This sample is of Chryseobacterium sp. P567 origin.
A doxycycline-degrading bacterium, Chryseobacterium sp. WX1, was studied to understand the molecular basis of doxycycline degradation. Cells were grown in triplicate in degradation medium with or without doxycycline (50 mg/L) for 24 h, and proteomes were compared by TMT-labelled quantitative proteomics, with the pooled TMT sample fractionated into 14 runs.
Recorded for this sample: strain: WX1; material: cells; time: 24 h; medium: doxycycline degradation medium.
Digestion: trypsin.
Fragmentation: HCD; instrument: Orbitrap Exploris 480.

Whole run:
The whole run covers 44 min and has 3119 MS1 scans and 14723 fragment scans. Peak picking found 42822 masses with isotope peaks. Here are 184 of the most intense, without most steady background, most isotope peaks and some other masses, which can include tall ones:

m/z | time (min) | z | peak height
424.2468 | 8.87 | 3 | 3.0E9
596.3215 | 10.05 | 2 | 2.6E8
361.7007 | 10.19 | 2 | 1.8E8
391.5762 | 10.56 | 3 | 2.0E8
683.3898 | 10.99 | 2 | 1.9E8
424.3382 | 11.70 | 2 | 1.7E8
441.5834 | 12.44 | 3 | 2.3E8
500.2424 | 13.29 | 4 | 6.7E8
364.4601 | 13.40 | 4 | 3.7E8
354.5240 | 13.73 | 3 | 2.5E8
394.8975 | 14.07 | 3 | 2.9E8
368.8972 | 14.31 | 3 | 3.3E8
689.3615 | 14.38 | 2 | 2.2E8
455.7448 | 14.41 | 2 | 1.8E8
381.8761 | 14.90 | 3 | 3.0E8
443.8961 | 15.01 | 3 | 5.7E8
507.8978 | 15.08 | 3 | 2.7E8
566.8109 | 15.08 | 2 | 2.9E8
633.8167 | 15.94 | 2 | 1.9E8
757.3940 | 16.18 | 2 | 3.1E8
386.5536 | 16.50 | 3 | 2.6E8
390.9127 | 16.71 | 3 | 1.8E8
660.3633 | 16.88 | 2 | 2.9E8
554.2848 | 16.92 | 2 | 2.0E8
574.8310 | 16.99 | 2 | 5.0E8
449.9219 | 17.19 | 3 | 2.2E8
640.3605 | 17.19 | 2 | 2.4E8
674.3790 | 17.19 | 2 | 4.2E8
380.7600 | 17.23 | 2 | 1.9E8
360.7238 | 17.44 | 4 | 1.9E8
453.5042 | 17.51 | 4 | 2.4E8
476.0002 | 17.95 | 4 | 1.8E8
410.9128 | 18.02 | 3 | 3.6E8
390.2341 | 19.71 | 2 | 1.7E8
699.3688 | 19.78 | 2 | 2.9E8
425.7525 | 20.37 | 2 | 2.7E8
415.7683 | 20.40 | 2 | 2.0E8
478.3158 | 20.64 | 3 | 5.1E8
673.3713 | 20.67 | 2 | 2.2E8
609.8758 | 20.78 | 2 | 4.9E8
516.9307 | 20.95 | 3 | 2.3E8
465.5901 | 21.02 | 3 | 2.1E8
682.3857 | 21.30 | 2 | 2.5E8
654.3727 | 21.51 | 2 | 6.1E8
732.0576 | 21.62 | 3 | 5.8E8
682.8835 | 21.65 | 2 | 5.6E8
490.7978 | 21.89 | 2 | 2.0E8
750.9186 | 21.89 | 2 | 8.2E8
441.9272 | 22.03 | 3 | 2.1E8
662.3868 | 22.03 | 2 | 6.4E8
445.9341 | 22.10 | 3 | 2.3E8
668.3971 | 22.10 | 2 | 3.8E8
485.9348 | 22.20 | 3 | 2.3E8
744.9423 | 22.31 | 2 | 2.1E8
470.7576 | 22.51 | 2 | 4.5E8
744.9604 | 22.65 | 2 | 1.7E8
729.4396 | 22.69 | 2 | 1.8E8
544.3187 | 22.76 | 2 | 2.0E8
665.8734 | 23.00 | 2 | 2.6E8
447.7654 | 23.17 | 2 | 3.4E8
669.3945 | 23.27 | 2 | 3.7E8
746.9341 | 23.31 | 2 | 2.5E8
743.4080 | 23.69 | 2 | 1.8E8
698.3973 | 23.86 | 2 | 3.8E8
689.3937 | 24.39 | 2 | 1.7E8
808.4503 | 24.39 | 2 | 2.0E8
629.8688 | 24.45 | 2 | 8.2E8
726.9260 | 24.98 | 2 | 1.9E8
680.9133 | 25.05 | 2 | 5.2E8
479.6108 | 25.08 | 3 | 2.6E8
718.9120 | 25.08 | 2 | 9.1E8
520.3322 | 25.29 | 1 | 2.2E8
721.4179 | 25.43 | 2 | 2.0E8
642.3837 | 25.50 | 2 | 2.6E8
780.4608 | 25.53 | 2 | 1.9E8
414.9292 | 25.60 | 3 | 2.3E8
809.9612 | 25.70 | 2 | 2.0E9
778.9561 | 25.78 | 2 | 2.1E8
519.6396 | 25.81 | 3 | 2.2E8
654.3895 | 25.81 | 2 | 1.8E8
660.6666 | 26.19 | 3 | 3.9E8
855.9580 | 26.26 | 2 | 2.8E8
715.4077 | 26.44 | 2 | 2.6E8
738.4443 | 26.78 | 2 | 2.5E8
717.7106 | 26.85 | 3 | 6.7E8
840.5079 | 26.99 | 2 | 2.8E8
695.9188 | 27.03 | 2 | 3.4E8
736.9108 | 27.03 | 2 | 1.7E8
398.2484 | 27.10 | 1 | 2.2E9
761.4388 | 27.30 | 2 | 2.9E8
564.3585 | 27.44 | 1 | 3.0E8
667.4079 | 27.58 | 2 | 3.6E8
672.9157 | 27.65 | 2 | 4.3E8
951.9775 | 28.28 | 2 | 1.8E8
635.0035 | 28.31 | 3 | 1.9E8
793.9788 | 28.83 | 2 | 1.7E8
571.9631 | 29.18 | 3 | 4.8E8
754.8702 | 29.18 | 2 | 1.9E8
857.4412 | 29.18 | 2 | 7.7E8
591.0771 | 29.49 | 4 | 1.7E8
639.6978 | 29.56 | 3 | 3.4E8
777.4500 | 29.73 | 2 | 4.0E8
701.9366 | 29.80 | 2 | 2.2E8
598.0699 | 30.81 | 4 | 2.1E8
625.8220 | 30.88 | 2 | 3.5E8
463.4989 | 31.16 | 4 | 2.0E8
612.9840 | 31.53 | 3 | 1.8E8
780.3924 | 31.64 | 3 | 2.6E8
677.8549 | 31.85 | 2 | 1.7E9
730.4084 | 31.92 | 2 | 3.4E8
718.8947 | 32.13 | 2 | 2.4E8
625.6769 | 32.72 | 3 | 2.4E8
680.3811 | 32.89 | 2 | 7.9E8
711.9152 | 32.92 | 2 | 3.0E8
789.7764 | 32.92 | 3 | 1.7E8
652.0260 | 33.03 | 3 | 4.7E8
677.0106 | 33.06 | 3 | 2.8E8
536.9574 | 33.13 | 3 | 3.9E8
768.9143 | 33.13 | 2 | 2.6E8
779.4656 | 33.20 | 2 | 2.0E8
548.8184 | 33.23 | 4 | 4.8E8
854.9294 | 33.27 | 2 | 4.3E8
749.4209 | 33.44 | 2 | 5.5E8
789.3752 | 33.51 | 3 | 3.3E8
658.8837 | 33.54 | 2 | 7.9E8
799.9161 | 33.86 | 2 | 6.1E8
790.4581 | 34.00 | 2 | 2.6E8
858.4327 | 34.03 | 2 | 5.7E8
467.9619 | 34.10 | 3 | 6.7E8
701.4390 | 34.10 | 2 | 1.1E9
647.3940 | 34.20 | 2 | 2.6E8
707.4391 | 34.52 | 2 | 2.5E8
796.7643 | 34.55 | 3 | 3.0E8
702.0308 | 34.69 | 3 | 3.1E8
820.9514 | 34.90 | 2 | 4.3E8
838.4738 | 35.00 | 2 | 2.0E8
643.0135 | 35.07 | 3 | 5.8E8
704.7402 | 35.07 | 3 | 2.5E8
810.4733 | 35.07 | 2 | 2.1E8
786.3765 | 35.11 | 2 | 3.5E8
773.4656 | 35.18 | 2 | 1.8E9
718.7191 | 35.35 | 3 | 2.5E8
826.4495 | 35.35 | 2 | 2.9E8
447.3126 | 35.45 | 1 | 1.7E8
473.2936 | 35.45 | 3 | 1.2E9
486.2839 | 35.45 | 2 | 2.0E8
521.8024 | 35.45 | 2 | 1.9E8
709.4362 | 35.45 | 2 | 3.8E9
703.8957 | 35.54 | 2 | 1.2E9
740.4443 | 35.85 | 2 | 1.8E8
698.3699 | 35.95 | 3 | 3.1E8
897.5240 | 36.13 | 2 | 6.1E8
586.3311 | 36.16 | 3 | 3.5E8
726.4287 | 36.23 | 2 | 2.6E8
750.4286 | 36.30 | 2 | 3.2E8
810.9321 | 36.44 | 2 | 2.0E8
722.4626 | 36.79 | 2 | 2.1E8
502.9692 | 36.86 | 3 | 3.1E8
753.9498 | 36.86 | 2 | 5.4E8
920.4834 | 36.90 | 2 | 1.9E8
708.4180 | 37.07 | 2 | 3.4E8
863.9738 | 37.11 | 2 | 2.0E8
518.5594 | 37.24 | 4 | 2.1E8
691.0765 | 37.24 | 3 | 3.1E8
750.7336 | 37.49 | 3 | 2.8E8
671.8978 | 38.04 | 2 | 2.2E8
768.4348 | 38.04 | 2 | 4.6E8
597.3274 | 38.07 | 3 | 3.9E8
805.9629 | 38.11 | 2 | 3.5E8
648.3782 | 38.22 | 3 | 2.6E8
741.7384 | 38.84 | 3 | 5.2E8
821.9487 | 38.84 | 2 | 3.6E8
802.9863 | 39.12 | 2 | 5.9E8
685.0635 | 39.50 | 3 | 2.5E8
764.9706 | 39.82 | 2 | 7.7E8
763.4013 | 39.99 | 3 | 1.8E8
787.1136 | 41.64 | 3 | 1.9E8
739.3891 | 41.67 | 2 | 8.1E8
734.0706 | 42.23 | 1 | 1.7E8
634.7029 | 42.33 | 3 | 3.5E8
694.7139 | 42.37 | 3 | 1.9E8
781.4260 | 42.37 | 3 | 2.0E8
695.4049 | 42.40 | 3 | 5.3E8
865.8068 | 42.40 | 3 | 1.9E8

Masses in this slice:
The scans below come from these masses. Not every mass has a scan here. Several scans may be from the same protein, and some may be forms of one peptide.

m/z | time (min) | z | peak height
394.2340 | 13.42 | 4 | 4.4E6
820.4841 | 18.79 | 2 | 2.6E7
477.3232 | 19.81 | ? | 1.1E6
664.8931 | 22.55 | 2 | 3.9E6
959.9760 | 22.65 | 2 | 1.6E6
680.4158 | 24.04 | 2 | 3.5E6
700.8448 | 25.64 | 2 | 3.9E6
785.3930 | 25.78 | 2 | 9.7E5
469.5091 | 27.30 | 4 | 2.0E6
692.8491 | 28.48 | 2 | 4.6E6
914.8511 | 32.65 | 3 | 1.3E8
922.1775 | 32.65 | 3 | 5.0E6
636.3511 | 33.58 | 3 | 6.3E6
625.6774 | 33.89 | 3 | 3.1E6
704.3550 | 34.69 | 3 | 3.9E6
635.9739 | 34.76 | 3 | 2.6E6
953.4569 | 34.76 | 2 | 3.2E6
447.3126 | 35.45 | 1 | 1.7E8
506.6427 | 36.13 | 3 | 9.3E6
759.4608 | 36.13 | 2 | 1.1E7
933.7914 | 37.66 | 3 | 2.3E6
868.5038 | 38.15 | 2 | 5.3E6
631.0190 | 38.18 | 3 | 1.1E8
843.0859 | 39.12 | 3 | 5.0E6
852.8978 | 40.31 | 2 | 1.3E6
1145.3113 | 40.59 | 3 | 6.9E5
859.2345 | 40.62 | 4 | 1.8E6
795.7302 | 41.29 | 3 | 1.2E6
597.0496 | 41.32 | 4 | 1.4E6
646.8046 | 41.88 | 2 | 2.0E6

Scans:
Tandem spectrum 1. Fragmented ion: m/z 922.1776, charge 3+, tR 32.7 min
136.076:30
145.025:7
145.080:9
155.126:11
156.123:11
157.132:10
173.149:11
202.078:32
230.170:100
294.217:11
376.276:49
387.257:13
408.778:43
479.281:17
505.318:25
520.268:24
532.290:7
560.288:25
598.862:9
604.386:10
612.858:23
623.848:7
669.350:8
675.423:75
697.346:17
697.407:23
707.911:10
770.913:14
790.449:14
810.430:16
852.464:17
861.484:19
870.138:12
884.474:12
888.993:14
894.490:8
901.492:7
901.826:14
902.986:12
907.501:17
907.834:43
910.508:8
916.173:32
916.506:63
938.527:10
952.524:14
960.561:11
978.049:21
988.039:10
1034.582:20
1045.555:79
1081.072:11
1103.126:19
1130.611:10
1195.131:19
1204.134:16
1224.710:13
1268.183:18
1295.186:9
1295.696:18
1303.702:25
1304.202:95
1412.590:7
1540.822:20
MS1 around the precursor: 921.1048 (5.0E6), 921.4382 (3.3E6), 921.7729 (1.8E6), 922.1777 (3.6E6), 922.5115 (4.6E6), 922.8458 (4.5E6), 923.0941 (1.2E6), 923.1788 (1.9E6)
Peak annotations: no assignments
Candidate peptides: none found

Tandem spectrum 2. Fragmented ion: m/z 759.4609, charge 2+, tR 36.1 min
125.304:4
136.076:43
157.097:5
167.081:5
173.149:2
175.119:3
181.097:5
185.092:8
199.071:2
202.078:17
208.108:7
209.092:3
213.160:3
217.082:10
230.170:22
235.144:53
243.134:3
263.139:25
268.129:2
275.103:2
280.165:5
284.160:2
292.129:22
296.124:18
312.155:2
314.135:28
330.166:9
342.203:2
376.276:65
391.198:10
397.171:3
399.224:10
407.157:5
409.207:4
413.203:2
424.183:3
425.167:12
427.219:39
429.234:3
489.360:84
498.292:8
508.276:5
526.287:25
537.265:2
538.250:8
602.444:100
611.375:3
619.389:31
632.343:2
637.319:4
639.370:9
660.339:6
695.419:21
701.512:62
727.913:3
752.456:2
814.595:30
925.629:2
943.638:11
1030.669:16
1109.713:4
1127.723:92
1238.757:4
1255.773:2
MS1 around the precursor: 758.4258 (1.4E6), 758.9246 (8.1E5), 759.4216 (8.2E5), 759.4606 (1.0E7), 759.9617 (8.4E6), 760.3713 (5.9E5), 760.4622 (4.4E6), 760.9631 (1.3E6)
Peak annotations:
376.276	y1 +K[TMT6plex]
489.360	y2 +L
602.444	y3 +I
701.512	y4 +V
814.595	y5 +L
943.638	y6 +E
1030.669	y7 +S
1127.723	y8 +P
1255.773	y9 +Q
263.139	b2 +VY
391.198	b3 +Q
925.629	y6-H2O
1109.713	y8-H2O
1238.757	y9-NH3
619.389	y9-H2O(2+)
235.144	a2
157.097	int PS-CO
167.081	int PS-H2O
185.092	int PS
199.071	int SE-H2O
213.160	int LV
217.082	int SE
243.134	int EL
292.129	int YQ
296.124	int PSE-H2O
312.155	int SEL-H2O
314.135	int PSE
330.166	int SEL
342.203	int ELV
427.219	int PSEL
429.234	int SELV
526.287	int PSELV
639.370	int PSELVI
136.076	Y immonium
230.170	tag ion
Candidate peptides:
* VYQPSELVILK[TMT6plex], probability 99%
From: Phosphoribosylpyrophosphate synthetase (EU348_19715, A0A411DSE5, Chryseobacterium indologenes)

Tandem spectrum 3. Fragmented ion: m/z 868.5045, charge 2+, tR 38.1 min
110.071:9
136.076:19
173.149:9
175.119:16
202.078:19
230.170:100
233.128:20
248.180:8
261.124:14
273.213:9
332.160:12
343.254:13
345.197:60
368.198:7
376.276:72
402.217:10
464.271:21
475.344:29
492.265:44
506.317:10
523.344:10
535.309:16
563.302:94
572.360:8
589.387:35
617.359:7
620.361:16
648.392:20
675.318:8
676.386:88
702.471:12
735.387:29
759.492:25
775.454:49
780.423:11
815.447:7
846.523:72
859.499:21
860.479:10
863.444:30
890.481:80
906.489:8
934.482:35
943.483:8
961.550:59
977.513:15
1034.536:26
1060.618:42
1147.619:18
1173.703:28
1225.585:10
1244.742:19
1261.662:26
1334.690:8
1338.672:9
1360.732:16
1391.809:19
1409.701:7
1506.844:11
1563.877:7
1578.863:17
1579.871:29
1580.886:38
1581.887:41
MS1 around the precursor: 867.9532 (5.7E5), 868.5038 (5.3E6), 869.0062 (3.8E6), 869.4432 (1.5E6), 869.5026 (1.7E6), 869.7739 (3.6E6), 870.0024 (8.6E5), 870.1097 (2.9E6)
Peak annotations:
376.276	y1 +K[TMT6plex]
475.344	y2 +V
589.387	y3 +N
702.471	y4 +L
759.492	y5 +G
846.523	y6 +S
961.550	y7 +D
1060.618	y8 +V
1173.703	y9 +L
1244.742	y10 +A
1391.809	y11 +F
345.197	b1 +[TMT6plex]-D
492.265	b2 +F
563.302	b3 +A
676.386	b4 +L
775.454	b5 +V
890.481	b6 +D
977.513	b7 +S
1034.536	b8 +G
1147.619	b9 +L
1261.662	b10 +N
1360.732	b11 +V
572.360	y3-NH3
464.271	a2
535.309	a3
648.392	a4
859.499	prec-H2O(2+)
230.170	tag ion
Candidate peptides:
* [TMT6plex]-DFALVDSGLNVK[TMT6plex], probability 99%
From: Thiol peroxidase (tpx, A0A411DM60, Chryseobacterium indologenes)

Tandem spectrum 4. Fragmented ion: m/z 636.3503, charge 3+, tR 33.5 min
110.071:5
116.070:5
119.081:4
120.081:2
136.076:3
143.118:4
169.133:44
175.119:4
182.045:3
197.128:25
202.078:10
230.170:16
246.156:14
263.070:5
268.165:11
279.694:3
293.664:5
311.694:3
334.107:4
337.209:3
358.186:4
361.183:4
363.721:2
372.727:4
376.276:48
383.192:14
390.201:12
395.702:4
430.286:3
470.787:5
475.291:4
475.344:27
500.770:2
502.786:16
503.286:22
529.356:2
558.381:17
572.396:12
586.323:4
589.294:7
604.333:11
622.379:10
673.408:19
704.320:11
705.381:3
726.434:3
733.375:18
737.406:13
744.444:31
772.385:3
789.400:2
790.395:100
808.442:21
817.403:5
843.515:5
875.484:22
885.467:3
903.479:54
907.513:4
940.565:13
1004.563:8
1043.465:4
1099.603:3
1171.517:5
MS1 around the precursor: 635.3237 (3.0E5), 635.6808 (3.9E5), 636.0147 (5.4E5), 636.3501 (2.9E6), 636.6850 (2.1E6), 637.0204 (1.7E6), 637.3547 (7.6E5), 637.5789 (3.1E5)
Peak annotations:
376.276	y1 +K[TMT6plex]
475.344	y2 +V
622.379	y3 +M[Oxidation]
311.694	y3(2+)
737.406	y4 +D
808.442	y5 +A
907.513	y6 +V
1004.563	y7 +P
502.786	y7(2+)
390.201	b1 +[TMT6plex]-C[Carbamidomethyl]
503.286	b2 +I
604.333	b3 +T
733.375	b4 +E
790.395	b5 +G
903.479	b6 +I
1099.603	b8 +PV
558.381	y3-CH4SO
279.694	y3-CH4SO(2+)
673.408	y4-CH4SO
744.444	y5-CH4SO
843.515	y6-CH4SO
940.565	y7-CH4SO
470.787	y7-CH4SO(2+)
586.323	b3-H2O
772.385	b5-H2O
885.467	b6-H2O
475.291	a2
705.381	a4
875.484	a6
169.133	int PV-CO
197.128	int PV
263.070	int DM[Oxidation]
268.165	int GIP
334.107	int ADM[Oxidation]
383.192	int PVAD
230.170	tag ion
Candidate peptides:
* [TMT6plex]-C[Carbamidomethyl]ITEGIPVADM[Oxidation]VK[TMT6plex], probability 99%
From: Succinate--CoA ligase [ADP-forming] subunit alpha (sucD, A0A1Z3W3T2, Chryseobacterium indologenes)

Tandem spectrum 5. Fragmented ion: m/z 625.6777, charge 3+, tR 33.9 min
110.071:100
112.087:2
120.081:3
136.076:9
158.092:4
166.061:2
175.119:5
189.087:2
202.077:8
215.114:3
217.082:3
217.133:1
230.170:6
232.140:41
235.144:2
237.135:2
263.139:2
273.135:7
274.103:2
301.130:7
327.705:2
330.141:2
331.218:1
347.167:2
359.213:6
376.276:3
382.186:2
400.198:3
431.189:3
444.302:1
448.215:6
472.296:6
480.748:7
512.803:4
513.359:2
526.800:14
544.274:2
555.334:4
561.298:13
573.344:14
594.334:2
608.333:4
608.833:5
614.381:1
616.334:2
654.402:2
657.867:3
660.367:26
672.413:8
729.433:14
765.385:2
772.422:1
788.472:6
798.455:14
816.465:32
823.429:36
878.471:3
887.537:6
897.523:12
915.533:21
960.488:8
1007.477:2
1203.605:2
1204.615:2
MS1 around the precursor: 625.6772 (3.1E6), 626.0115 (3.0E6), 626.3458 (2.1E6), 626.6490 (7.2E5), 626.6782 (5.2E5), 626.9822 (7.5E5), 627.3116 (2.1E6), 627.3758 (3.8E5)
Peak annotations:
175.119	y1 +R
232.140	y2 +G
347.167	y3 +N[Deamidated]
448.215	y4 +T
561.298	y5 +L
660.367	y6 +V
823.429	y7 +Y
960.488	y8 +H
480.748	y8(2+)
1203.605	y11 +GSV
359.213	b1 +[TMT6plex]-E
472.296	b2 +L
573.344	b3 +T
672.413	b4 +V
729.433	b5 +G
816.465	b6 +S
915.533	b7 +V
526.800	b8(2+) +H
608.333	b9(2+) +Y
657.867	b10(2+) +V
158.092	y1-NH3
215.114	y2-NH3
330.141	y3-NH3
431.189	y4-NH3
544.274	y5-NH3
555.334	b3-H2O
654.402	b4-H2O
798.455	b6-H2O
897.523	b7-H2O
331.218	a1
444.302	a2
788.472	a6
887.537	a7
189.087	int TN[Deamidated]-CO
217.082	int TN[Deamidated]
235.144	int YV-CO
237.135	int VH
263.139	int YV
273.135	int HY-CO
274.103	int TN[Deamidated]G
301.130	int HY
400.198	int VHY
110.071	H immonium
112.087	R-NH3 immonium
136.076	Y immonium
230.170	tag ion
608.833	b9(2+) 13C
1204.615	y11 13C
Candidate peptides:
* [TMT6plex]-ELTVGSVHYVLTN[Deamidated]GR, probability 65%
* [TMT6plex]-EITVGSVHYVLTN[Deamidated]GR, probability 30%
Leucine and isoleucine cannot be told apart here.
From: Cytochrome c (EU348_18240, A0A411DRL5, Chryseobacterium indologenes)

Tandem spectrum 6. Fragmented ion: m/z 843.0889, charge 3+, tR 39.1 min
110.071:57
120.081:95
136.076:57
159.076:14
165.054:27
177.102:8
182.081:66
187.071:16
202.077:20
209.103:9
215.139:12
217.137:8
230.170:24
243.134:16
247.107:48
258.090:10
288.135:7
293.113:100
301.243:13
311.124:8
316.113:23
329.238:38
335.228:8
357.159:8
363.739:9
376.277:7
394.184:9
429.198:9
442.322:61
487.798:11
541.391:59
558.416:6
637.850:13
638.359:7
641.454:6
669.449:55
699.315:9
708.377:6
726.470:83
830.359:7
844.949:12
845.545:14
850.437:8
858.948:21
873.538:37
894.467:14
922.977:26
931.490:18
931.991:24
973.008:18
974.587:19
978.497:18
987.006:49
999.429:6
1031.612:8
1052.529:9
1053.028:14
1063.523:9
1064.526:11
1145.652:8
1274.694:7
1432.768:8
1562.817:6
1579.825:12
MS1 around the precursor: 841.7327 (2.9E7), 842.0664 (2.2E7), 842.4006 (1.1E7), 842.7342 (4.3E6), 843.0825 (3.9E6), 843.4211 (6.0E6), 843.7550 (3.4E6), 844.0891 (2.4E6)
Peak annotations:
182.081	y1 +Y
311.124	y2 +E
329.238	b1 +[TMT6plex]-V
442.322	b2 +I
541.391	b3 +V
669.449	b4 +Q
726.470	b5 +G
873.538	b6 +F
974.587	b7 +T
1031.612	b8 +G
1145.652	b9 +N
1274.694	b10 +E
1432.768	b12 +GT
1579.825	b13 +F
858.948	b14(2+) +H
894.467	b15(2+) +A
922.977	b16(2+) +G
987.006	b17(2+) +Q
1052.529	b18(2+) +M
293.113	y2-H2O
1562.817	b13-NH3
850.437	b14-NH3(2+)
978.497	b17-NH3(2+)
301.243	a1
641.454	a4
845.545	a6
159.076	int TG
187.071	int EG
209.103	int HA
215.139	int IE-CO
243.134	int IE
394.184	int HAGQ
110.071	H immonium
120.081	F immonium
136.076	Y immonium
230.170	tag ion
1053.028	b18(2+) 13C
Candidate peptides:
* [TMT6plex]-VIVQGFTGNEGTFHAGQMIEY, probability 99%
From: Succinate--CoA ligase [ADP-forming] subunit alpha (sucD, A0A1Z3W3T2, Chryseobacterium indologenes)

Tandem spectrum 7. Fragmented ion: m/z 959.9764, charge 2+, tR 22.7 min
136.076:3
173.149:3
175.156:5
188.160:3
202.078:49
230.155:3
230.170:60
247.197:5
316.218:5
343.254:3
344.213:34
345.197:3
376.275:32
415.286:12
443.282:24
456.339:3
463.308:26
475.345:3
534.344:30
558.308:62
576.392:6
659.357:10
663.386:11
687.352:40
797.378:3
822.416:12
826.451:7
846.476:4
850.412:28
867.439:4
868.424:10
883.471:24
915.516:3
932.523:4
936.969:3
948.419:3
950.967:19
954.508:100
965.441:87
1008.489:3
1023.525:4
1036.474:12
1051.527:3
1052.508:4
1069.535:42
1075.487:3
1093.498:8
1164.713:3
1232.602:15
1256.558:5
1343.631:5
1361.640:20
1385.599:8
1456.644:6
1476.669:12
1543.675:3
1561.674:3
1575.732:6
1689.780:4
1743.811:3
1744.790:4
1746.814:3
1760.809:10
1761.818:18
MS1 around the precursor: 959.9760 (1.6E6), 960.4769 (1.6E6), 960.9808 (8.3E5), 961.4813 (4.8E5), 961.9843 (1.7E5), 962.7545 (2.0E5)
Peak annotations:
376.275	y1 +K[TMT6plex]
463.308	y2 +S
534.344	y3 +A
663.386	y4 +E
826.451	y5 +Y
883.471	y6 +G
954.508	y7 +A
1069.535	y8 +N[Deamidated]
1232.602	y9 +Y
1361.640	y10 +E
1476.669	y11 +D
1575.732	y12 +V
344.213	b1 +[TMT6plex]-N
443.282	b2 +V
558.308	b3 +D
687.352	b4 +E
850.412	b5 +Y
965.441	b6 +N[Deamidated]
1036.474	b7 +A
1093.498	b8 +G
1256.558	b9 +Y
1385.599	b10 +E
1456.644	b11 +A
1543.675	b12 +S
1051.527	y8-H2O
1052.508	y8-NH3
1343.631	y10-H2O
948.419	b6-NH3
1075.487	b8-H2O
316.218	a1
415.286	a2
659.357	a4
822.416	a5
1008.489	a7
950.967	prec-H2O(2+)
136.076	Y immonium
230.170	tag ion
Candidate peptides:
* [TMT6plex]-NVDEYN[Deamidated]AGYEASK[TMT6plex], probability 99%
From: Cytochrome c (EU348_18240, A0A411DRL5, Chryseobacterium indologenes)

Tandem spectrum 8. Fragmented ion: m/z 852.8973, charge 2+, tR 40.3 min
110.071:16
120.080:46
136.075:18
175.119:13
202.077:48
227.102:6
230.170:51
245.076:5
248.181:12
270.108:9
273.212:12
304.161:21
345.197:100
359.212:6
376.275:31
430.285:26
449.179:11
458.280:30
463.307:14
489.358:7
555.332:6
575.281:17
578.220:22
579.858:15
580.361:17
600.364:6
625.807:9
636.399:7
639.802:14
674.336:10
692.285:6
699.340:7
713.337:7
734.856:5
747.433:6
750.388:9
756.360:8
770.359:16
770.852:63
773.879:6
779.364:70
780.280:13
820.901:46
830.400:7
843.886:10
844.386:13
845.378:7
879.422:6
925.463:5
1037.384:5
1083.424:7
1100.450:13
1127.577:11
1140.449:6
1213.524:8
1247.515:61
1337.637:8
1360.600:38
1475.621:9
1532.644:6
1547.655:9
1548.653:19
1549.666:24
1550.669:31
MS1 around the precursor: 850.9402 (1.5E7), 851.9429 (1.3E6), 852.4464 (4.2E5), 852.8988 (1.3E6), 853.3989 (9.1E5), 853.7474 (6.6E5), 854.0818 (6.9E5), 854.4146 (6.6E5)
Peak annotations:
578.220	y4
780.280	y6 +SD
1037.384	y8 +QE
1247.515	y10 +PI
1360.600	y11 +I
345.197	b1 +[TMT6plex]-D
458.280	b2 +I
555.332	b3 +P
1127.577	b8
430.285	a2
843.886	prec-H2O(2+)
844.386	prec-NH3(2+)
120.080	F immonium
230.170	tag ion
Candidate peptides:
* [TMT6plex]-DIPIQESDEFNF and a sodium ion in place of a proton (+21.982 Da), position not fixed by the fragments, probability 90%
From: Phosphoribosylpyrophosphate synthetase (EU348_19715, A0A411DSE5, Chryseobacterium indologenes)

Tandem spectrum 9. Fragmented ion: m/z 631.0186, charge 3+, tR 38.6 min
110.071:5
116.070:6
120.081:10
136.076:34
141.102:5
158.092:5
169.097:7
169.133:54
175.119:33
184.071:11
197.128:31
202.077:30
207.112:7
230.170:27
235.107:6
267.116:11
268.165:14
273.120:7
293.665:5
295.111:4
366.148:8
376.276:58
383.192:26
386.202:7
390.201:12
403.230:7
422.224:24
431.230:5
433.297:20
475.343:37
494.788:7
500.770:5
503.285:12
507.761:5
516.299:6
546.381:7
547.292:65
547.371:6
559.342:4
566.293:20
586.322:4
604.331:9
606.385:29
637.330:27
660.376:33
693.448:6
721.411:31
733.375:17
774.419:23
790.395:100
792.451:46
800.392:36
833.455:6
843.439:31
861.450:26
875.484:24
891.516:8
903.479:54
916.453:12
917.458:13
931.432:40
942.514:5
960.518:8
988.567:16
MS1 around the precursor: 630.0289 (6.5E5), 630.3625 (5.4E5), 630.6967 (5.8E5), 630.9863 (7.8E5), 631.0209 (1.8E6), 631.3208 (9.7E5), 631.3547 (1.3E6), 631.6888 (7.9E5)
Relative to scan 4, the neutral mass is about 16.00 Da lighter. Shared peaks include that scan's b1, b2, b3, b4, b5, b6, y1 and y2. Shifted by that mass: that scan's y3 to 606.385, y4 to 721.411, y5 to 792.451, y6 to 891.516, y7 to 988.567.
Peak annotations:
376.276	y1 +K[TMT6plex]
475.343	y2 +V
606.385	y3 +M
721.411	y4 +D
792.451	y5 +A
891.516	y6 +V
988.567	y7 +P
494.788	y7(2+)
390.201	b1 +[TMT6plex]-C[Carbamidomethyl]
503.285	b2 +I
604.331	b3 +T
733.375	b4 +E
790.395	b5 +G
903.479	b6 +I
586.322	b3-H2O
875.484	a6
268.165	int GIP
383.192	int PVAD
230.170	tag ion
Candidate peptides:
* [TMT6plex]-C[Carbamidomethyl]ITEGIPVADMVK[TMT6plex], probability 99%
From: Succinate--CoA ligase [ADP-forming] subunit alpha (sucD, A0A1Z3W3T2, Chryseobacterium indologenes)

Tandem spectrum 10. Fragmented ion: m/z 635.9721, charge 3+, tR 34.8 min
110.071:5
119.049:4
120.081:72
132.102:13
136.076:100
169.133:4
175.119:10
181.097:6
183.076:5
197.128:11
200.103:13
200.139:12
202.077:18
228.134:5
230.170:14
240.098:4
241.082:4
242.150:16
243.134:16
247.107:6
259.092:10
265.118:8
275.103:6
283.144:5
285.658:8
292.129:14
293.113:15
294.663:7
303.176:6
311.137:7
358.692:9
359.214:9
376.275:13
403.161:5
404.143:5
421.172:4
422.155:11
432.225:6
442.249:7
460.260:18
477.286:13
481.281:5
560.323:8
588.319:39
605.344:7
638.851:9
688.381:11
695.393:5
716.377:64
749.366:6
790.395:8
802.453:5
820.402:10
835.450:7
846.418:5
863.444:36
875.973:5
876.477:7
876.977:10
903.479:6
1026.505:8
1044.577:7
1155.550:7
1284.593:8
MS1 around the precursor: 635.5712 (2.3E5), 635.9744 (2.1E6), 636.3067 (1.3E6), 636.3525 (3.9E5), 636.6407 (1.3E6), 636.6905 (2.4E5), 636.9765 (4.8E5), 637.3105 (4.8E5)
Peak annotations:
132.102	y1 +L
359.214	b1 +[TMT6plex]-E
460.260	b2 +T
588.319	b3 +Q
716.377	b4 +Q
863.444	b5 +F
1026.505	b6 +Y
1155.550	b7 +E
1284.593	b8 +E
242.150	y2-H2O
243.134	y2-NH3
442.249	b2-H2O
846.418	b5-NH3
560.323	a3
688.381	a4
835.450	a5
200.103	int QA
241.082	int EE-H2O
259.092	int EE
265.118	int YE-CO
275.103	int YE-H2O
283.144	int FY-CO
292.129	int YQ
293.113	int YE
311.137	int FY
403.161	int EYQ-H2O
404.143	int YEE-H2O
421.172	int EYQ
422.155	int YEE
120.081	F immonium
136.076	Y immonium
230.170	tag ion
Candidate peptides:
* [TMT6plex]-ETQQFYEEYQAQL, probability 98%
From: tRNA-dihydrouridine synthase (dusB, A0A411DKI5, Chryseobacterium indologenes)

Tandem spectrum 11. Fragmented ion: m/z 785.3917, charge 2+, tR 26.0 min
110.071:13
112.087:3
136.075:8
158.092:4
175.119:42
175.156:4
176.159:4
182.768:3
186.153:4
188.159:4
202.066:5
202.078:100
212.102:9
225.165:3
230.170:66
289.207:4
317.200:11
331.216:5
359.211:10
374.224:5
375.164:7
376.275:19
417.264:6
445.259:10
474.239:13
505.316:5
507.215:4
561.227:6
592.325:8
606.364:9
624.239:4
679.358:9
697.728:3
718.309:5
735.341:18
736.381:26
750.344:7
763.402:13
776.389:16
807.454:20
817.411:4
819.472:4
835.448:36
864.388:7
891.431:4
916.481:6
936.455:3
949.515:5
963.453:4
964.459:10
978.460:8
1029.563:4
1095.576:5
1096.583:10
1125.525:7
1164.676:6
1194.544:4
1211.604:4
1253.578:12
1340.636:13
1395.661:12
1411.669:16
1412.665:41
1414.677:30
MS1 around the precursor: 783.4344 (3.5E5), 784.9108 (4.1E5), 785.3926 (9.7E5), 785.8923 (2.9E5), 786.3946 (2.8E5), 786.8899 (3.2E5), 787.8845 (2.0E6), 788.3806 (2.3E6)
Peak annotations:
175.119	y1 +R
735.341	y6
891.431	y8 +GV
978.460	y9 +S
1125.525	y10 +F
1253.578	y12 +GA
317.200	b1 +[TMT6plex]-S
374.224	b2 +G
445.259	b3 +A
592.325	b4 +F
679.358	b5 +S
736.381	b6 +G
835.448	b7 +V
1395.661	b12
158.092	y1-NH3
507.215	y4-NH3
718.309	y6-NH3
289.207	a1
417.264	a3
807.454	a7
776.389	prec-H2O(2+)
375.164	int PNY
561.227	int PNYAD
112.087	R-NH3 immonium
136.075	Y immonium
230.170	tag ion
Candidate peptides:
* [TMT6plex]-SGAFSGVPNYADR, probability 90%
From: Cytochrome c (EU348_18240, A0A411DRL5, Chryseobacterium indologenes)

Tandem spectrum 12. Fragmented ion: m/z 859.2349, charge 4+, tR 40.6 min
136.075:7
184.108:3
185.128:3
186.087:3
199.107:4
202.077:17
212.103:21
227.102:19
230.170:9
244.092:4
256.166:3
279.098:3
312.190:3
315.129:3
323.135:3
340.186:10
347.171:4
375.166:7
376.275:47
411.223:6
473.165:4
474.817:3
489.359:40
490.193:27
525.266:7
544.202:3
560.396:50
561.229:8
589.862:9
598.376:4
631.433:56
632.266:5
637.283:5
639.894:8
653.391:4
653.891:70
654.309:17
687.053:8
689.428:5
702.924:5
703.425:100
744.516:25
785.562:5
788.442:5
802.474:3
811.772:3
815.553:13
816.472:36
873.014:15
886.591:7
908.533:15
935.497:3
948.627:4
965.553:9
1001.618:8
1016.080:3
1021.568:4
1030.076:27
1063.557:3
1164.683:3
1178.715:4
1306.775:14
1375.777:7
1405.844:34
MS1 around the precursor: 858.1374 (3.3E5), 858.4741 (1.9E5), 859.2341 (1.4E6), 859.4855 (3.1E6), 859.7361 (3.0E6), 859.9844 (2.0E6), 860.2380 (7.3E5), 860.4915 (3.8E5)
Peak annotations:
376.275	y1 +K[TMT6plex]
489.359	y2 +L
560.396	y3 +A
631.433	y4 +A
744.516	y5 +L
815.553	y6 +A
886.591	y7 +A
1001.618	y8 +D
1164.683	y9 +Y
1375.777	y11 +PN
785.562	b3 +[TMT6plex]-K[TMT6plex]VV
948.627	b4 +Y
474.817	b4(2+)
1178.715	b6 +TE
589.862	b6(2+)
1306.775	b7 +Q
653.891	b7(2+)
1405.844	b8 +V
703.425	b8(2+)
816.472	b10(2+) +PE
873.014	b11(2+) +I
908.533	b12(2+) +A
965.553	b13(2+) +N
1030.076	b14(2+) +E
1021.568	b14-NH3(2+)
184.108	int PN-CO
185.128	int IA
186.087	int AN
199.107	int PE-CO
212.103	int PN
227.102	int PE
244.092	int NE
256.166	int AAL
279.098	int YD
315.129	int ANE
340.186	int PEI
375.166	int PNY
411.223	int PEIA
490.193	int PNYD
525.266	int PEIAN
561.229	int PNYDA
632.266	int PNYDAA
654.309	int PEIANE
136.075	Y immonium
230.170	tag ion
Candidate peptides:
* [TMT6plex]-K[TMT6plex]VVYTEQVPEIANEPNYDAALAALK[TMT6plex], probability 99%
From: Thiol peroxidase (tpx, A0A411DM60, Chryseobacterium indologenes)

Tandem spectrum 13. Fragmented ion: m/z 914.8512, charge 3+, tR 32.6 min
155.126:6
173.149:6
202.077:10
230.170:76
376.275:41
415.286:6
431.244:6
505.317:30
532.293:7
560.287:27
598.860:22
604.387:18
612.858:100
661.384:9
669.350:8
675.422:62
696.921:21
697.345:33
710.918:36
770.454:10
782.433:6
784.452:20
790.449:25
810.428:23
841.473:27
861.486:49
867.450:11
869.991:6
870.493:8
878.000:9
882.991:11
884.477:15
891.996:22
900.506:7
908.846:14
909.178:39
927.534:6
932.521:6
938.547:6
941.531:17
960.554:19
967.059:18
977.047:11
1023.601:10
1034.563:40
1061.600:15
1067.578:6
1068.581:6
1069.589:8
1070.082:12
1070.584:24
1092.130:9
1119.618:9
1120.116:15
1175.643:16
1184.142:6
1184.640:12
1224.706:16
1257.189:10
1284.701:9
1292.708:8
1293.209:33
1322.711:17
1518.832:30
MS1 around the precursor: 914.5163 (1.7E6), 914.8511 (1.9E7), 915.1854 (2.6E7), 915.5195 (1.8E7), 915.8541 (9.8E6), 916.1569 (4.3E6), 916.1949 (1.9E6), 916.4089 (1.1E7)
Peak annotations:
376.275	y1 +K[TMT6plex]
505.317	y2 +E
604.387	y3 +V
675.422	y4 +A
790.449	y5 +D
861.486	y6 +A
960.554	y7 +V
1061.600	y8 +T
1175.643	y9 +N
1322.711	y10 +F
1518.832	y12 +PV
938.547	y13(2+) +K[TMT6plex]
967.059	y14(2+) +G
1023.601	y15(2+) +L
1092.130	y16(2+) +H
431.244	b3 +[TMT6plex]-GGS
560.287	b4 +E
697.345	b5 +H
810.428	b6 +L
867.450	b7 +G
1224.706	b8 +K[TMT6plex]
612.858	b8(2+)
661.384	b9(2+) +P
710.918	b10(2+) +V
784.452	b11(2+) +F
841.473	b12(2+) +N
891.996	b13(2+) +T
941.531	b14(2+) +V
977.047	b15(2+) +A
1034.563	b16(2+) +D
1070.082	b17(2+) +A
1119.618	b18(2+) +V
1184.142	b19(2+) +E
882.991	b13-H2O(2+)
932.521	b14-H2O(2+)
532.293	a4
669.350	a5
782.433	a6
908.846	prec-H2O(3+)
909.178	prec-NH3(3+)
415.286	int GK[TMT6plex]
230.170	tag ion
1070.584	b17(2+) 13C
1120.116	b18(2+) 13C
1184.640	b19(2+) 13C
Candidate peptides:
* [TMT6plex]-GGSEHLGK[TMT6plex]PVFNTVADAVEK[TMT6plex], probability 99%
From: Succinate--CoA ligase [ADP-forming] subunit alpha (sucD, A0A1Z3W3T2, Chryseobacterium indologenes)

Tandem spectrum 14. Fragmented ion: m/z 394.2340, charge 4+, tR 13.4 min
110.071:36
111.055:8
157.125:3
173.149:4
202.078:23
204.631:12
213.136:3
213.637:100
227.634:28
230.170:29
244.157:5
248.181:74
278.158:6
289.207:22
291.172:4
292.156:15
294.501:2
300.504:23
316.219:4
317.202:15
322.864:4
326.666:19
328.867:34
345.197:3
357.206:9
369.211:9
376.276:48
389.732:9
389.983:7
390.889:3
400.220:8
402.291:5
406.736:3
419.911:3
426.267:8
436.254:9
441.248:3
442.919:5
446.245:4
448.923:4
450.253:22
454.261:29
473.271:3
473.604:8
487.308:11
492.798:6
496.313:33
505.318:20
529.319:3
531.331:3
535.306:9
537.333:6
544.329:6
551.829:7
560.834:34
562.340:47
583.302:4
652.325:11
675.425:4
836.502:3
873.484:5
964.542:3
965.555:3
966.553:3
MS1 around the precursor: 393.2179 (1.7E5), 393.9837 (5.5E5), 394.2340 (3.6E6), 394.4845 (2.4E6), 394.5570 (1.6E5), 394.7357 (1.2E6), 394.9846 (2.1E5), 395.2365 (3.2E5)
Peak annotations:
376.276	y1 +K[TMT6plex]
505.318	y2 +E
496.313	y4(2+) +EK[TMT6plex]
560.834	y5(2+) +E
454.261	b2 +[TMT6plex]-HS
227.634	b2(2+)
583.302	b3 +E
292.156	b3(2+)
535.306	b5(2+) +EK[TMT6plex]
357.206	b5(3+)
400.220	b6(3+) +E
487.308	y2-H2O
244.157	y2-H2O(2+)
551.829	y5-H2O(2+)
436.254	b2-H2O
426.267	a2
389.732	prec-H2O(4+)
110.071	H immonium
230.170	tag ion
389.983	prec-H2O(4+) 13C
Candidate peptides:
* [TMT6plex]-HSEEK[TMT6plex]EK[TMT6plex], probability 55%
* another sequence or form, probability 45%
From: Uncharacterized protein (CRDW_04660, A0AAJ1R1H5, Chryseobacterium gambrini), if the peptide is right

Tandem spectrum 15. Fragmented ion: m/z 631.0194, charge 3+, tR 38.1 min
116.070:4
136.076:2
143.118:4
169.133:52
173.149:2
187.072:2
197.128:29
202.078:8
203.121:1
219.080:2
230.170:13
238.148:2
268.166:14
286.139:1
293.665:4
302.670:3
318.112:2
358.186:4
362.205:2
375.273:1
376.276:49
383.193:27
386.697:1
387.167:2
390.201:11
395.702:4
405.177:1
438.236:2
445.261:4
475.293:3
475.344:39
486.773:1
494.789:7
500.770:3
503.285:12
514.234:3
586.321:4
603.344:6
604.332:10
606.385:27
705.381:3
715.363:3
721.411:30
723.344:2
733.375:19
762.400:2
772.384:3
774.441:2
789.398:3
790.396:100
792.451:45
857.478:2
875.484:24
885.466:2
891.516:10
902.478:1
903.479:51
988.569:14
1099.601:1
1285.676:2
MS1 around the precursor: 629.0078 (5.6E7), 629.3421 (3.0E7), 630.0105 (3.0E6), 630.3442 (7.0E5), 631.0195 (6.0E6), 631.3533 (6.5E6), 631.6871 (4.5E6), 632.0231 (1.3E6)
Same precursor as scan 9. The peaks in common include scan 9's y1, y2, y3, y4, y5, y6, y7 and y7(2+).
Peak annotations:
376.276	y1 +K[TMT6plex]
475.344	y2 +V
606.385	y3 +M
721.411	y4 +D
792.451	y5 +A
891.516	y6 +V
988.569	y7 +P
494.789	y7(2+)
390.201	b1 +[TMT6plex]-C[Carbamidomethyl]
503.285	b2 +I
604.332	b3 +T
733.375	b4 +E
790.396	b5 +G
903.479	b6 +I
1099.601	b8 +PV
1285.676	b10 +AD
774.441	y5-H2O
586.321	b3-H2O
715.363	b4-H2O
772.384	b5-H2O
885.466	b6-H2O
362.205	a1
475.293	a2
705.381	a4
762.400	a5
875.484	a6
169.133	int PV-CO
187.072	int EG
197.128	int PV
268.166	int GIP
286.139	int VAD
318.112	int ADM
383.193	int PVAD
514.234	int PVADM
230.170	tag ion
Candidate peptides:
* [TMT6plex]-C[Carbamidomethyl]ITEGIPVADMVK[TMT6plex], probability 99%
From: Succinate--CoA ligase [ADP-forming] subunit alpha (sucD, A0A1Z3W3T2, Chryseobacterium indologenes)

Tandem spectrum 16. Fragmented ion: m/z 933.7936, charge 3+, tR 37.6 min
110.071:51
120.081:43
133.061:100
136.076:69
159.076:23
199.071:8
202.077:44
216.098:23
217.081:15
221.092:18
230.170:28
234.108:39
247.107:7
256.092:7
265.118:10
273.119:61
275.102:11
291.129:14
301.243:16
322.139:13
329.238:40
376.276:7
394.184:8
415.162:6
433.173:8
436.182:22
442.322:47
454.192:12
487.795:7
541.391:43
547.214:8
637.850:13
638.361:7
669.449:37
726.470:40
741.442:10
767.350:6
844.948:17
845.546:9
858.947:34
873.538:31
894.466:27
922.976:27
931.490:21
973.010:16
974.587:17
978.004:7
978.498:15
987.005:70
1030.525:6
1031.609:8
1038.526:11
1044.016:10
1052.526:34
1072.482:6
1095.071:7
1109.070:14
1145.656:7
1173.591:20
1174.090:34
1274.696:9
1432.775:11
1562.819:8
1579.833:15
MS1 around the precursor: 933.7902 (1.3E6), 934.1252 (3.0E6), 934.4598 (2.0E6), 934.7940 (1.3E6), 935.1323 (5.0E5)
Relative to scan 6, the neutral mass is about 272.11 Da heavier. Recurring here: that scan's b9, b10, b13, b14(2+), b15(2+), b16(2+), b17(2+) and b18(2+). Moved by the same mass: scan 6's y1 to 454.192 (y4 here).
Peak annotations:
133.061	y1 +N
234.108	y2 +T
291.129	y3 +G
454.192	y4 +Y
329.238	b1 +[TMT6plex]-V
442.322	b2 +I
541.391	b3 +V
669.449	b4 +Q
726.470	b5 +G
873.538	b6 +F
974.587	b7 +T
1031.609	b8 +G
1145.656	b9 +N
1274.696	b10 +E
1579.833	b13 +GTF
858.947	b14(2+) +H
894.466	b15(2+) +A
922.976	b16(2+) +G
987.005	b17(2+) +Q
1052.526	b18(2+) +M
1109.070	b19(2+) +I
1173.591	b20(2+) +E
216.098	y2-H2O
217.081	y2-NH3
273.119	y3-H2O
436.182	y4-H2O
978.004	b17-H2O(2+)
978.498	b17-NH3(2+)
1044.016	b18-NH3(2+)
301.243	a1
845.546	a6
159.076	int TG
221.092	int YG
322.139	int YGT
394.184	int HAGQ
110.071	H immonium
120.081	F immonium
136.076	Y immonium
230.170	tag ion
1174.090	b20(2+) 13C
Candidate peptides:
* [TMT6plex]-VIVQGFTGNEGTFHAGQMIEYGTN, probability 99%
From: Succinate--CoA ligase [ADP-forming] subunit alpha (sucD, A0A1Z3W3T2, Chryseobacterium indologenes)

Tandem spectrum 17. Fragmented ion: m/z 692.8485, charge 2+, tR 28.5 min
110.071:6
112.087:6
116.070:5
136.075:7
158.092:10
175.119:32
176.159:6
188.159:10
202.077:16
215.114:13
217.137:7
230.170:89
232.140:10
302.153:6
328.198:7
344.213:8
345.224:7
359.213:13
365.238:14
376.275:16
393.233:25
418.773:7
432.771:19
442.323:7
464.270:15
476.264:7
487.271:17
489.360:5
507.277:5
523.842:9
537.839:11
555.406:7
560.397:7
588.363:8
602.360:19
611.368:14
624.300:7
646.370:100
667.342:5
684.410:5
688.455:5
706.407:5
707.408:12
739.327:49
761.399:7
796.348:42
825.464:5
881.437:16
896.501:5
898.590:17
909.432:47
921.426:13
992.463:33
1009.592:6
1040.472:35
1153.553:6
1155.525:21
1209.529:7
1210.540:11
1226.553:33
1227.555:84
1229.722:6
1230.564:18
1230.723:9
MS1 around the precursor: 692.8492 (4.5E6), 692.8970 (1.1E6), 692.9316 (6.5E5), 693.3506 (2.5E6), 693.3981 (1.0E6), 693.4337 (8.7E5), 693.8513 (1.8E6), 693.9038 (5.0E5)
Peak annotations:
175.119	y1 +R
232.140	y2 +G
345.224	y3 +I
476.264	y4 +M
646.370	y6 +GI
761.399	y7 +D
921.426	y8 +C[Carbamidomethyl]
992.463	y9 +A
393.233	b1 +[TMT6plex]-Y
464.270	b2 +A
624.300	b3 +C[Carbamidomethyl]
739.327	b4 +D
796.348	b5 +G
909.432	b6 +I
1040.472	b7 +M
1153.553	b8 +I
158.092	y1-NH3
215.114	y2-NH3
328.198	y3-NH3
365.238	a1
881.437	a6
302.153	int GIM
112.087	R-NH3 immonium
136.075	Y immonium
230.170	tag ion
Candidate peptides:
* [TMT6plex]-YAC[Carbamidomethyl]DGIMIGR, probability 99%
From: tRNA-dihydrouridine synthase (dusB, A0A411DKI5, Chryseobacterium indologenes)
Probably mixed in: [TMT6plex]-EQPLQAIK[TMT6plex], 2+, precursor 692.93. Ions: y1 376.275, b2 487.271, y2 489.360, y3 560.397, y4 688.455, b5 825.464, b6 896.501, y6 898.590, b7 1009.592

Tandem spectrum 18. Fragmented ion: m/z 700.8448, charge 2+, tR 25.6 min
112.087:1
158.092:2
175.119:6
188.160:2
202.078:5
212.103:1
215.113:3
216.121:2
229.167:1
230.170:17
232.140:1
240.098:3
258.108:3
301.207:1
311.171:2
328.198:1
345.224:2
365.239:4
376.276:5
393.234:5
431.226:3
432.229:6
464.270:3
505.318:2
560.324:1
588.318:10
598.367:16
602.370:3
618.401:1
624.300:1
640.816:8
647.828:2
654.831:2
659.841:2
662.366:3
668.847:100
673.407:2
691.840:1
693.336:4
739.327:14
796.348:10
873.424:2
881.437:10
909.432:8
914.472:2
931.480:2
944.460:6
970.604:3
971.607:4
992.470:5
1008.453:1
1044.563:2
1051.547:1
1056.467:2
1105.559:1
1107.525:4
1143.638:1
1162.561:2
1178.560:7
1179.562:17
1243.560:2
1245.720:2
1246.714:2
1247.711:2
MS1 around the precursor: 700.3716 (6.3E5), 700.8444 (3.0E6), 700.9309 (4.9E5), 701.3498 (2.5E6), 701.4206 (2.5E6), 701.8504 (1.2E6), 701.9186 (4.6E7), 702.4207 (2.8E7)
Relative to scan 17, the neutral mass is about 15.99 Da heavier. Shared peaks include scan 17's b2, b3, b4, b5, b6, y1, y2 and y3. Moved by the same mass: scan 17's b7 to 1056.467, y6 to 662.366, y9 to 1008.453.
Peak annotations:
175.119	y1 +R
232.140	y2 +G
345.224	y3 +I
662.366	y6 +GIM[Oxidation]
1008.453	y9 +AC[Carbamidomethyl]D
393.234	b1 +[TMT6plex]-Y
464.270	b2 +A
624.300	b3 +C[Carbamidomethyl]
739.327	b4 +D
796.348	b5 +G
909.432	b6 +I
1056.467	b7 +M[Oxidation]
158.092	y1-NH3
215.113	y2-NH3
328.198	y3-NH3
588.318	y5-NH3
598.367	y6-CH4SO
873.424	y8-CH4SO
944.460	y9-CH4SO
992.470	b7-CH4SO
1105.559	b8-CH4SO
365.239	a1
881.437	a6
668.847	prec-CH4SO(2+)
691.840	prec-H2O(2+)
112.087	R-NH3 immonium
230.170	tag ion
Candidate peptides:
* [TMT6plex]-YAC[Carbamidomethyl]DGIM[Oxidation]IGR, probability 99%
From: tRNA-dihydrouridine synthase (dusB, A0A411DKI5, Chryseobacterium indologenes)

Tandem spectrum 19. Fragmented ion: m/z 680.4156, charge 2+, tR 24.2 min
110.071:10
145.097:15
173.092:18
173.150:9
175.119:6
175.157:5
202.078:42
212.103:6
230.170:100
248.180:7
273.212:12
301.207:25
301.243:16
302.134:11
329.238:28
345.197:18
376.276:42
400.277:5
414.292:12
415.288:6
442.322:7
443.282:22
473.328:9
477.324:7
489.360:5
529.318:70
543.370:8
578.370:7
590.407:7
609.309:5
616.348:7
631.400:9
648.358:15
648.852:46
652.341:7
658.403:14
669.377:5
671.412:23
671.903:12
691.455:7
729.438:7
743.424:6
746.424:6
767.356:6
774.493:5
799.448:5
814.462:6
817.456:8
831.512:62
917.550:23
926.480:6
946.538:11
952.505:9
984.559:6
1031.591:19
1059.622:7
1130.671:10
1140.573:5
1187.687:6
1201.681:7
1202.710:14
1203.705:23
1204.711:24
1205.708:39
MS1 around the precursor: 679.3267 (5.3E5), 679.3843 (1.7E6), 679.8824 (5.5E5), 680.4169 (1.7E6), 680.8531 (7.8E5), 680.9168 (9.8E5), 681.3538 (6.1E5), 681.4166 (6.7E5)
Peak annotations:
376.276	y1 +K[TMT6plex]
489.360	y2 +I
590.407	y3 +T
691.455	y4 +T
917.550	y6 +PE
1031.591	y7 +N
329.238	b1 +[TMT6plex]-V
443.282	b2 +N
669.377	b4 +PE
984.559	b7 +TTI
301.243	a1
415.288	a2
671.412	prec-H2O(2+)
671.903	prec-NH3(2+)
230.170	tag ion
Candidate peptides:
* [TMT6plex]-VNPETTIK[TMT6plex], probability 99%
From: CBS domain-containing protein (EU348_01205, A0A411DHM5, Chryseobacterium indologenes)

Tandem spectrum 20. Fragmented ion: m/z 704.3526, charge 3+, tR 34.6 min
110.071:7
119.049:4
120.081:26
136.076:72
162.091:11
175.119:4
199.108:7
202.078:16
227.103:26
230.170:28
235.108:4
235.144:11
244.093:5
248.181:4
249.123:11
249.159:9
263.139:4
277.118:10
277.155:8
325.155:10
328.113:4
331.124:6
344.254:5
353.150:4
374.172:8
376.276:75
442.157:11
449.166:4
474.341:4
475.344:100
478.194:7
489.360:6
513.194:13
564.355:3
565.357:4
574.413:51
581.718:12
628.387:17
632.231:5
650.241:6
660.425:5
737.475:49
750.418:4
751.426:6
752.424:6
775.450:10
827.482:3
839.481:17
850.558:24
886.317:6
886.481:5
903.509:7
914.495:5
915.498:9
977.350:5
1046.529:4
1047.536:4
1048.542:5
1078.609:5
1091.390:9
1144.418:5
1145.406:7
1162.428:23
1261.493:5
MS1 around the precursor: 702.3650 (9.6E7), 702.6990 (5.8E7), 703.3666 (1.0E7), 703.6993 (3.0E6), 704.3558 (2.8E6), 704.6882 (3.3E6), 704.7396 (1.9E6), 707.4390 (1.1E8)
Peak annotations:
376.276	y1 +K[TMT6plex]
475.344	y2 +V
574.413	y3 +V
737.475	y4 +Y
850.558	y5 +L
277.118	b2 +FE
449.166	b4 +GD
650.241	b6 +SN
977.350	b9 +PDD
1091.390	b10 +N
1162.428	b11 +A
1261.493	b12 +V
632.231	b6-H2O
1144.418	b11-H2O
1145.406	b11-NH3
249.123	a2
235.144	int YV-CO
249.159	int LY-CO
263.139	int YV
277.155	int LY
328.113	int PDD
442.157	int NPDD
513.194	int PDDNA
120.081	F immonium
136.076	Y immonium
230.170	tag ion
Candidate peptides:
* FEGDSNPDDNAVLYVVK[TMT6plex], probability 99%
From: Phosphoribosylpyrophosphate synthetase (EU348_19715, A0A411DSE5, Chryseobacterium indologenes)

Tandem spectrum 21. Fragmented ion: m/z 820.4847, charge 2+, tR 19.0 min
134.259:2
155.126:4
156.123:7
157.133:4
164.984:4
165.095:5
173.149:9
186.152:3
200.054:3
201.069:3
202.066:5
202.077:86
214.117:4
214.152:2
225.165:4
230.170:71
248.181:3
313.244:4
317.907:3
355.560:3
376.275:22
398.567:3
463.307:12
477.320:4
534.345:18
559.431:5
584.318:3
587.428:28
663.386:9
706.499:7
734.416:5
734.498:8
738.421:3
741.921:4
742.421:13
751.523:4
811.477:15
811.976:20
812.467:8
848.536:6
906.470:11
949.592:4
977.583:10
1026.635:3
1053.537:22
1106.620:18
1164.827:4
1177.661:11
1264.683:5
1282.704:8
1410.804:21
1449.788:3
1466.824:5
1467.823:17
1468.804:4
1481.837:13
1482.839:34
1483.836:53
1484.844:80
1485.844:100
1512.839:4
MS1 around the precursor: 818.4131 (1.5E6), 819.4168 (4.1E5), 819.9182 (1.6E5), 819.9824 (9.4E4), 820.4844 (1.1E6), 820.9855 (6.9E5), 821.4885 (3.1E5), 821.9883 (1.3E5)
Peak annotations:
376.275	y1 +K[TMT6plex]
463.307	y2 +S
534.345	y3 +A
663.386	y4 +E
906.470	y6 +NE
1053.537	y7 +F
587.428	b1 +[TMT6plex]-K[TMT6plex]
734.498	b2 +F
848.536	b3 +N
977.583	b4 +E
1106.620	b5 +E
1177.661	b6 +A
1264.683	b7 +S
559.431	a1
706.499	a2
949.592	a4
811.477	prec-H2O(2+)
811.976	prec-NH3(2+)
230.170	tag ion
Candidate peptides:
* [TMT6plex]-K[TMT6plex]FNEEASK[TMT6plex], probability 99%
From: Thiol peroxidase (tpx, A0A411DM60, Chryseobacterium indologenes)

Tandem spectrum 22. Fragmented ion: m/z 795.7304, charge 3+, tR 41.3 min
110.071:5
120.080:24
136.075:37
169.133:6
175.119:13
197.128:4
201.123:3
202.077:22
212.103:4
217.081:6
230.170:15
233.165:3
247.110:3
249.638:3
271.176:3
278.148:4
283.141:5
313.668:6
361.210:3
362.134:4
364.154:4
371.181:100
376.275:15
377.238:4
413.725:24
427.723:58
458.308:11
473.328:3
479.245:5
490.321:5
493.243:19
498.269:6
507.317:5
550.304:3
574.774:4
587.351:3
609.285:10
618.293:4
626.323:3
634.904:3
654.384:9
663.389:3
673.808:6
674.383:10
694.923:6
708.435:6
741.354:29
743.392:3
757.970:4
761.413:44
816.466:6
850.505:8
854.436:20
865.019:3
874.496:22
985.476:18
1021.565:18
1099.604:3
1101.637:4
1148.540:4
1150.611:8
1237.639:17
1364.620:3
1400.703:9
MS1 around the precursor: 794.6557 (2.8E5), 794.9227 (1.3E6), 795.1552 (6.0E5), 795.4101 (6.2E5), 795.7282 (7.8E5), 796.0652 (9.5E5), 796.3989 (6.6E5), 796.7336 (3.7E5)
Peak annotations:
175.119	y1 +R
458.308	y4 +GLI
587.351	y5 +E
674.383	y6 +S
761.413	y7 +S
874.496	y8 +I
1021.565	y9 +F
1150.611	y10 +E
1237.639	y11 +S
1400.703	y12 +Y
361.210	b1 +[TMT6plex]-M
498.269	b2 +H
249.638	b2(2+)
278.148	b3(2+) +G
626.323	b4 +A
313.668	b4(2+)
741.354	b5 +D
371.181	b5(2+)
854.436	b6 +L
427.723	b6(2+)
985.476	b7 +M
493.243	b7(2+)
1148.540	b8 +Y
574.774	b8(2+)
618.293	b9(2+) +S
1364.620	b10 +E
271.176	y2-NH3
609.285	b9-H2O(2+)
673.808	b10-H2O(2+)
201.123	int IS
217.081	int SE
110.071	H immonium
120.080	F immonium
136.075	Y immonium
230.170	tag ion
Candidate peptides:
* [TMT6plex]-MHGADLMYSEFISSEGLIR, probability 99%
From: tRNA-dihydrouridine synthase (dusB, A0A411DKI5, Chryseobacterium indologenes)

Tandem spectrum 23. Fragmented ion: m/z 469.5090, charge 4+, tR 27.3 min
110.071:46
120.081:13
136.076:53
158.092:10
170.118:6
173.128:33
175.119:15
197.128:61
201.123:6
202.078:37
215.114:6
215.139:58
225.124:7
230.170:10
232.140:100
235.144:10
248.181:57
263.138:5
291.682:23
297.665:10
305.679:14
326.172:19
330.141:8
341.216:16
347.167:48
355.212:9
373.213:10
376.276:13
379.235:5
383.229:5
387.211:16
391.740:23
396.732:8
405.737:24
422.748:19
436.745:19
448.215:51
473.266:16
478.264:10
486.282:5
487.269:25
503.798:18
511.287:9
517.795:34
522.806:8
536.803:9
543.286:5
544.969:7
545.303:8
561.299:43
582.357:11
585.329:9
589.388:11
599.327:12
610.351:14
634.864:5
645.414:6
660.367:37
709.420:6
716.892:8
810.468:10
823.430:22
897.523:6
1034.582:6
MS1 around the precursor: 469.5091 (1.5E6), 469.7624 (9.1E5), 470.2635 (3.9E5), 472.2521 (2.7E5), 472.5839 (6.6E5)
Peak annotations:
175.119	y1 +R
232.140	y2 +G
347.167	y3 +N[Deamidated]
448.215	y4 +T
561.299	y5 +L
660.367	y6 +V
823.430	y7 +Y
158.092	y1-NH3
215.114	y2-NH3
330.141	y3-NH3
543.286	y5-H2O
897.523	b7-H2O
1034.582	b8-H2O
517.795	b8-H2O(2+)
599.327	b9-H2O(2+)
173.128	int TV-CO
197.128	int LT-H2O
201.123	int TV
215.139	int LT
235.144	int YV-CO
263.138	int YV
110.071	H immonium
136.076	Y immonium
230.170	tag ion
Candidate peptides:
* [TMT6plex]-ELTVGSVHYVLTN[Deamidated]GR, probability 65%
* [TMT6plex]-EITVGSVHYVLTN[Deamidated]GR, probability 30%
Leucine and isoleucine cannot be told apart here.
From: Cytochrome c (EU348_18240, A0A411DRL5, Chryseobacterium indologenes)

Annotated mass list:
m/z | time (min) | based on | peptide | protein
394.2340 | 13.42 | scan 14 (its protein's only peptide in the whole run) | [TMT6plex]-HSEEK[TMT6plex]EK[TMT6plex] (uncertain) | Uncharacterized protein (A0AAJ1R1H5), if the peptide is right (rests on one peptide)
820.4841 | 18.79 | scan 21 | [TMT6plex]-K[TMT6plex]FNEEASK[TMT6plex] | tpx
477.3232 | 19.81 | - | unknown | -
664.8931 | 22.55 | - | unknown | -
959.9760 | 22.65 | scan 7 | [TMT6plex]-NVDEYN[Deamidated]AGYEASK[TMT6plex] | Cytochrome c (A0A411DRL5)
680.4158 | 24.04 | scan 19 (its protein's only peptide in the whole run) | [TMT6plex]-VNPETTIK[TMT6plex] | CBS domain-containing protein (A0A411DHM5) (rests on one peptide)
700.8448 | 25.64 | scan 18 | [TMT6plex]-YAC[Carbamidomethyl]DGIM[Oxidation]IGR | dusB
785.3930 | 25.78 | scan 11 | [TMT6plex]-SGAFSGVPNYADR | Cytochrome c (A0A411DRL5)
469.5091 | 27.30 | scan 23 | [TMT6plex]-ELTVGSVHYVLTN[Deamidated]GR (I or L uncertain) | Cytochrome c (A0A411DRL5)
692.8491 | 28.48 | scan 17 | [TMT6plex]-YAC[Carbamidomethyl]DGIMIGR | dusB
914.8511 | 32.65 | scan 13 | [TMT6plex]-GGSEHLGK[TMT6plex]PVFNTVADAVEK[TMT6plex] | sucD
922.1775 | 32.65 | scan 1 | unknown | -
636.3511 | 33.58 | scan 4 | [TMT6plex]-C[Carbamidomethyl]ITEGIPVADM[Oxidation]VK[TMT6plex] | sucD
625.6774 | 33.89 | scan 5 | [TMT6plex]-ELTVGSVHYVLTN[Deamidated]GR (I or L uncertain) | Cytochrome c (A0A411DRL5)
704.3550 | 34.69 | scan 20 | FEGDSNPDDNAVLYVVK[TMT6plex] | Phosphoribosylpyrophosphate synthetase (A0A411DSE5)
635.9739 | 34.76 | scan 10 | [TMT6plex]-ETQQFYEEYQAQL | dusB
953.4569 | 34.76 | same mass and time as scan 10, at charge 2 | [TMT6plex]-ETQQFYEEYQAQL | dusB
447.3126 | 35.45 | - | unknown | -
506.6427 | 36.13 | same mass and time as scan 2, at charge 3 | VYQPSELVILK[TMT6plex] | Phosphoribosylpyrophosphate synthetase (A0A411DSE5)
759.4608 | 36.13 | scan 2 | VYQPSELVILK[TMT6plex] | Phosphoribosylpyrophosphate synthetase (A0A411DSE5)
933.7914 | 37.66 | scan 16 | [TMT6plex]-VIVQGFTGNEGTFHAGQMIEYGTN | sucD
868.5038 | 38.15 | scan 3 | [TMT6plex]-DFALVDSGLNVK[TMT6plex] | tpx
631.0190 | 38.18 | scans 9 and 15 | [TMT6plex]-C[Carbamidomethyl]ITEGIPVADMVK[TMT6plex] | sucD
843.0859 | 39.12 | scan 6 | [TMT6plex]-VIVQGFTGNEGTFHAGQMIEY | sucD
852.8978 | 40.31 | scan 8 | [TMT6plex]-DIPIQESDEFNF with a sodium ion in place of a proton (+21.982 Da) (unlocalised) | Phosphoribosylpyrophosphate synthetase (A0A411DSE5)
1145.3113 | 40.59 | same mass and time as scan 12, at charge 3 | [TMT6plex]-K[TMT6plex]VVYTEQVPEIANEPNYDAALAALK[TMT6plex] | tpx
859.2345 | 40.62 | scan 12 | [TMT6plex]-K[TMT6plex]VVYTEQVPEIANEPNYDAALAALK[TMT6plex] | tpx
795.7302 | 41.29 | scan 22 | [TMT6plex]-MHGADLMYSEFISSEGLIR | dusB
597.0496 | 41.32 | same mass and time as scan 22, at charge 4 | [TMT6plex]-MHGADLMYSEFISSEGLIR | dusB
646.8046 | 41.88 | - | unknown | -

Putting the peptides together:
- Scans 2, 8 and 20: 3 peptides of Phosphoribosylpyrophosphate synthetase (EU348_19715, A0A411DSE5, Chryseobacterium indologenes). These scans cover residues 45-55, 59-75 and 105-116 of its 116 residues.
- Scans 3, 12 and 21: 3 peptides of Thiol peroxidase (tpx, A0A411DM60, Chryseobacterium indologenes). These scans cover residues 27-38, 67-74 and 142-166 of its 166 residues.
- Scans 4, 6, 9, 13, 15 and 16: 4 peptides of Succinate--CoA ligase [ADP-forming] subunit alpha (sucD, A0A1Z3W3T2, Chryseobacterium indologenes). These scans cover residues 11-34, 44-63 and 95-107 of its 290 residues.
- Scans 5, 7, 11 and 23: 3 peptides of Cytochrome c (EU348_18240, A0A411DRL5, Chryseobacterium indologenes). These scans cover residues 94-106 and 150-177 of its 229 residues.
- Scans 10, 17, 18 and 22: 3 peptides of tRNA-dihydrouridine synthase (dusB, A0A411DKI5, Chryseobacterium indologenes). These scans cover residues 33-51, 220-229 and 319-331 of its 331 residues.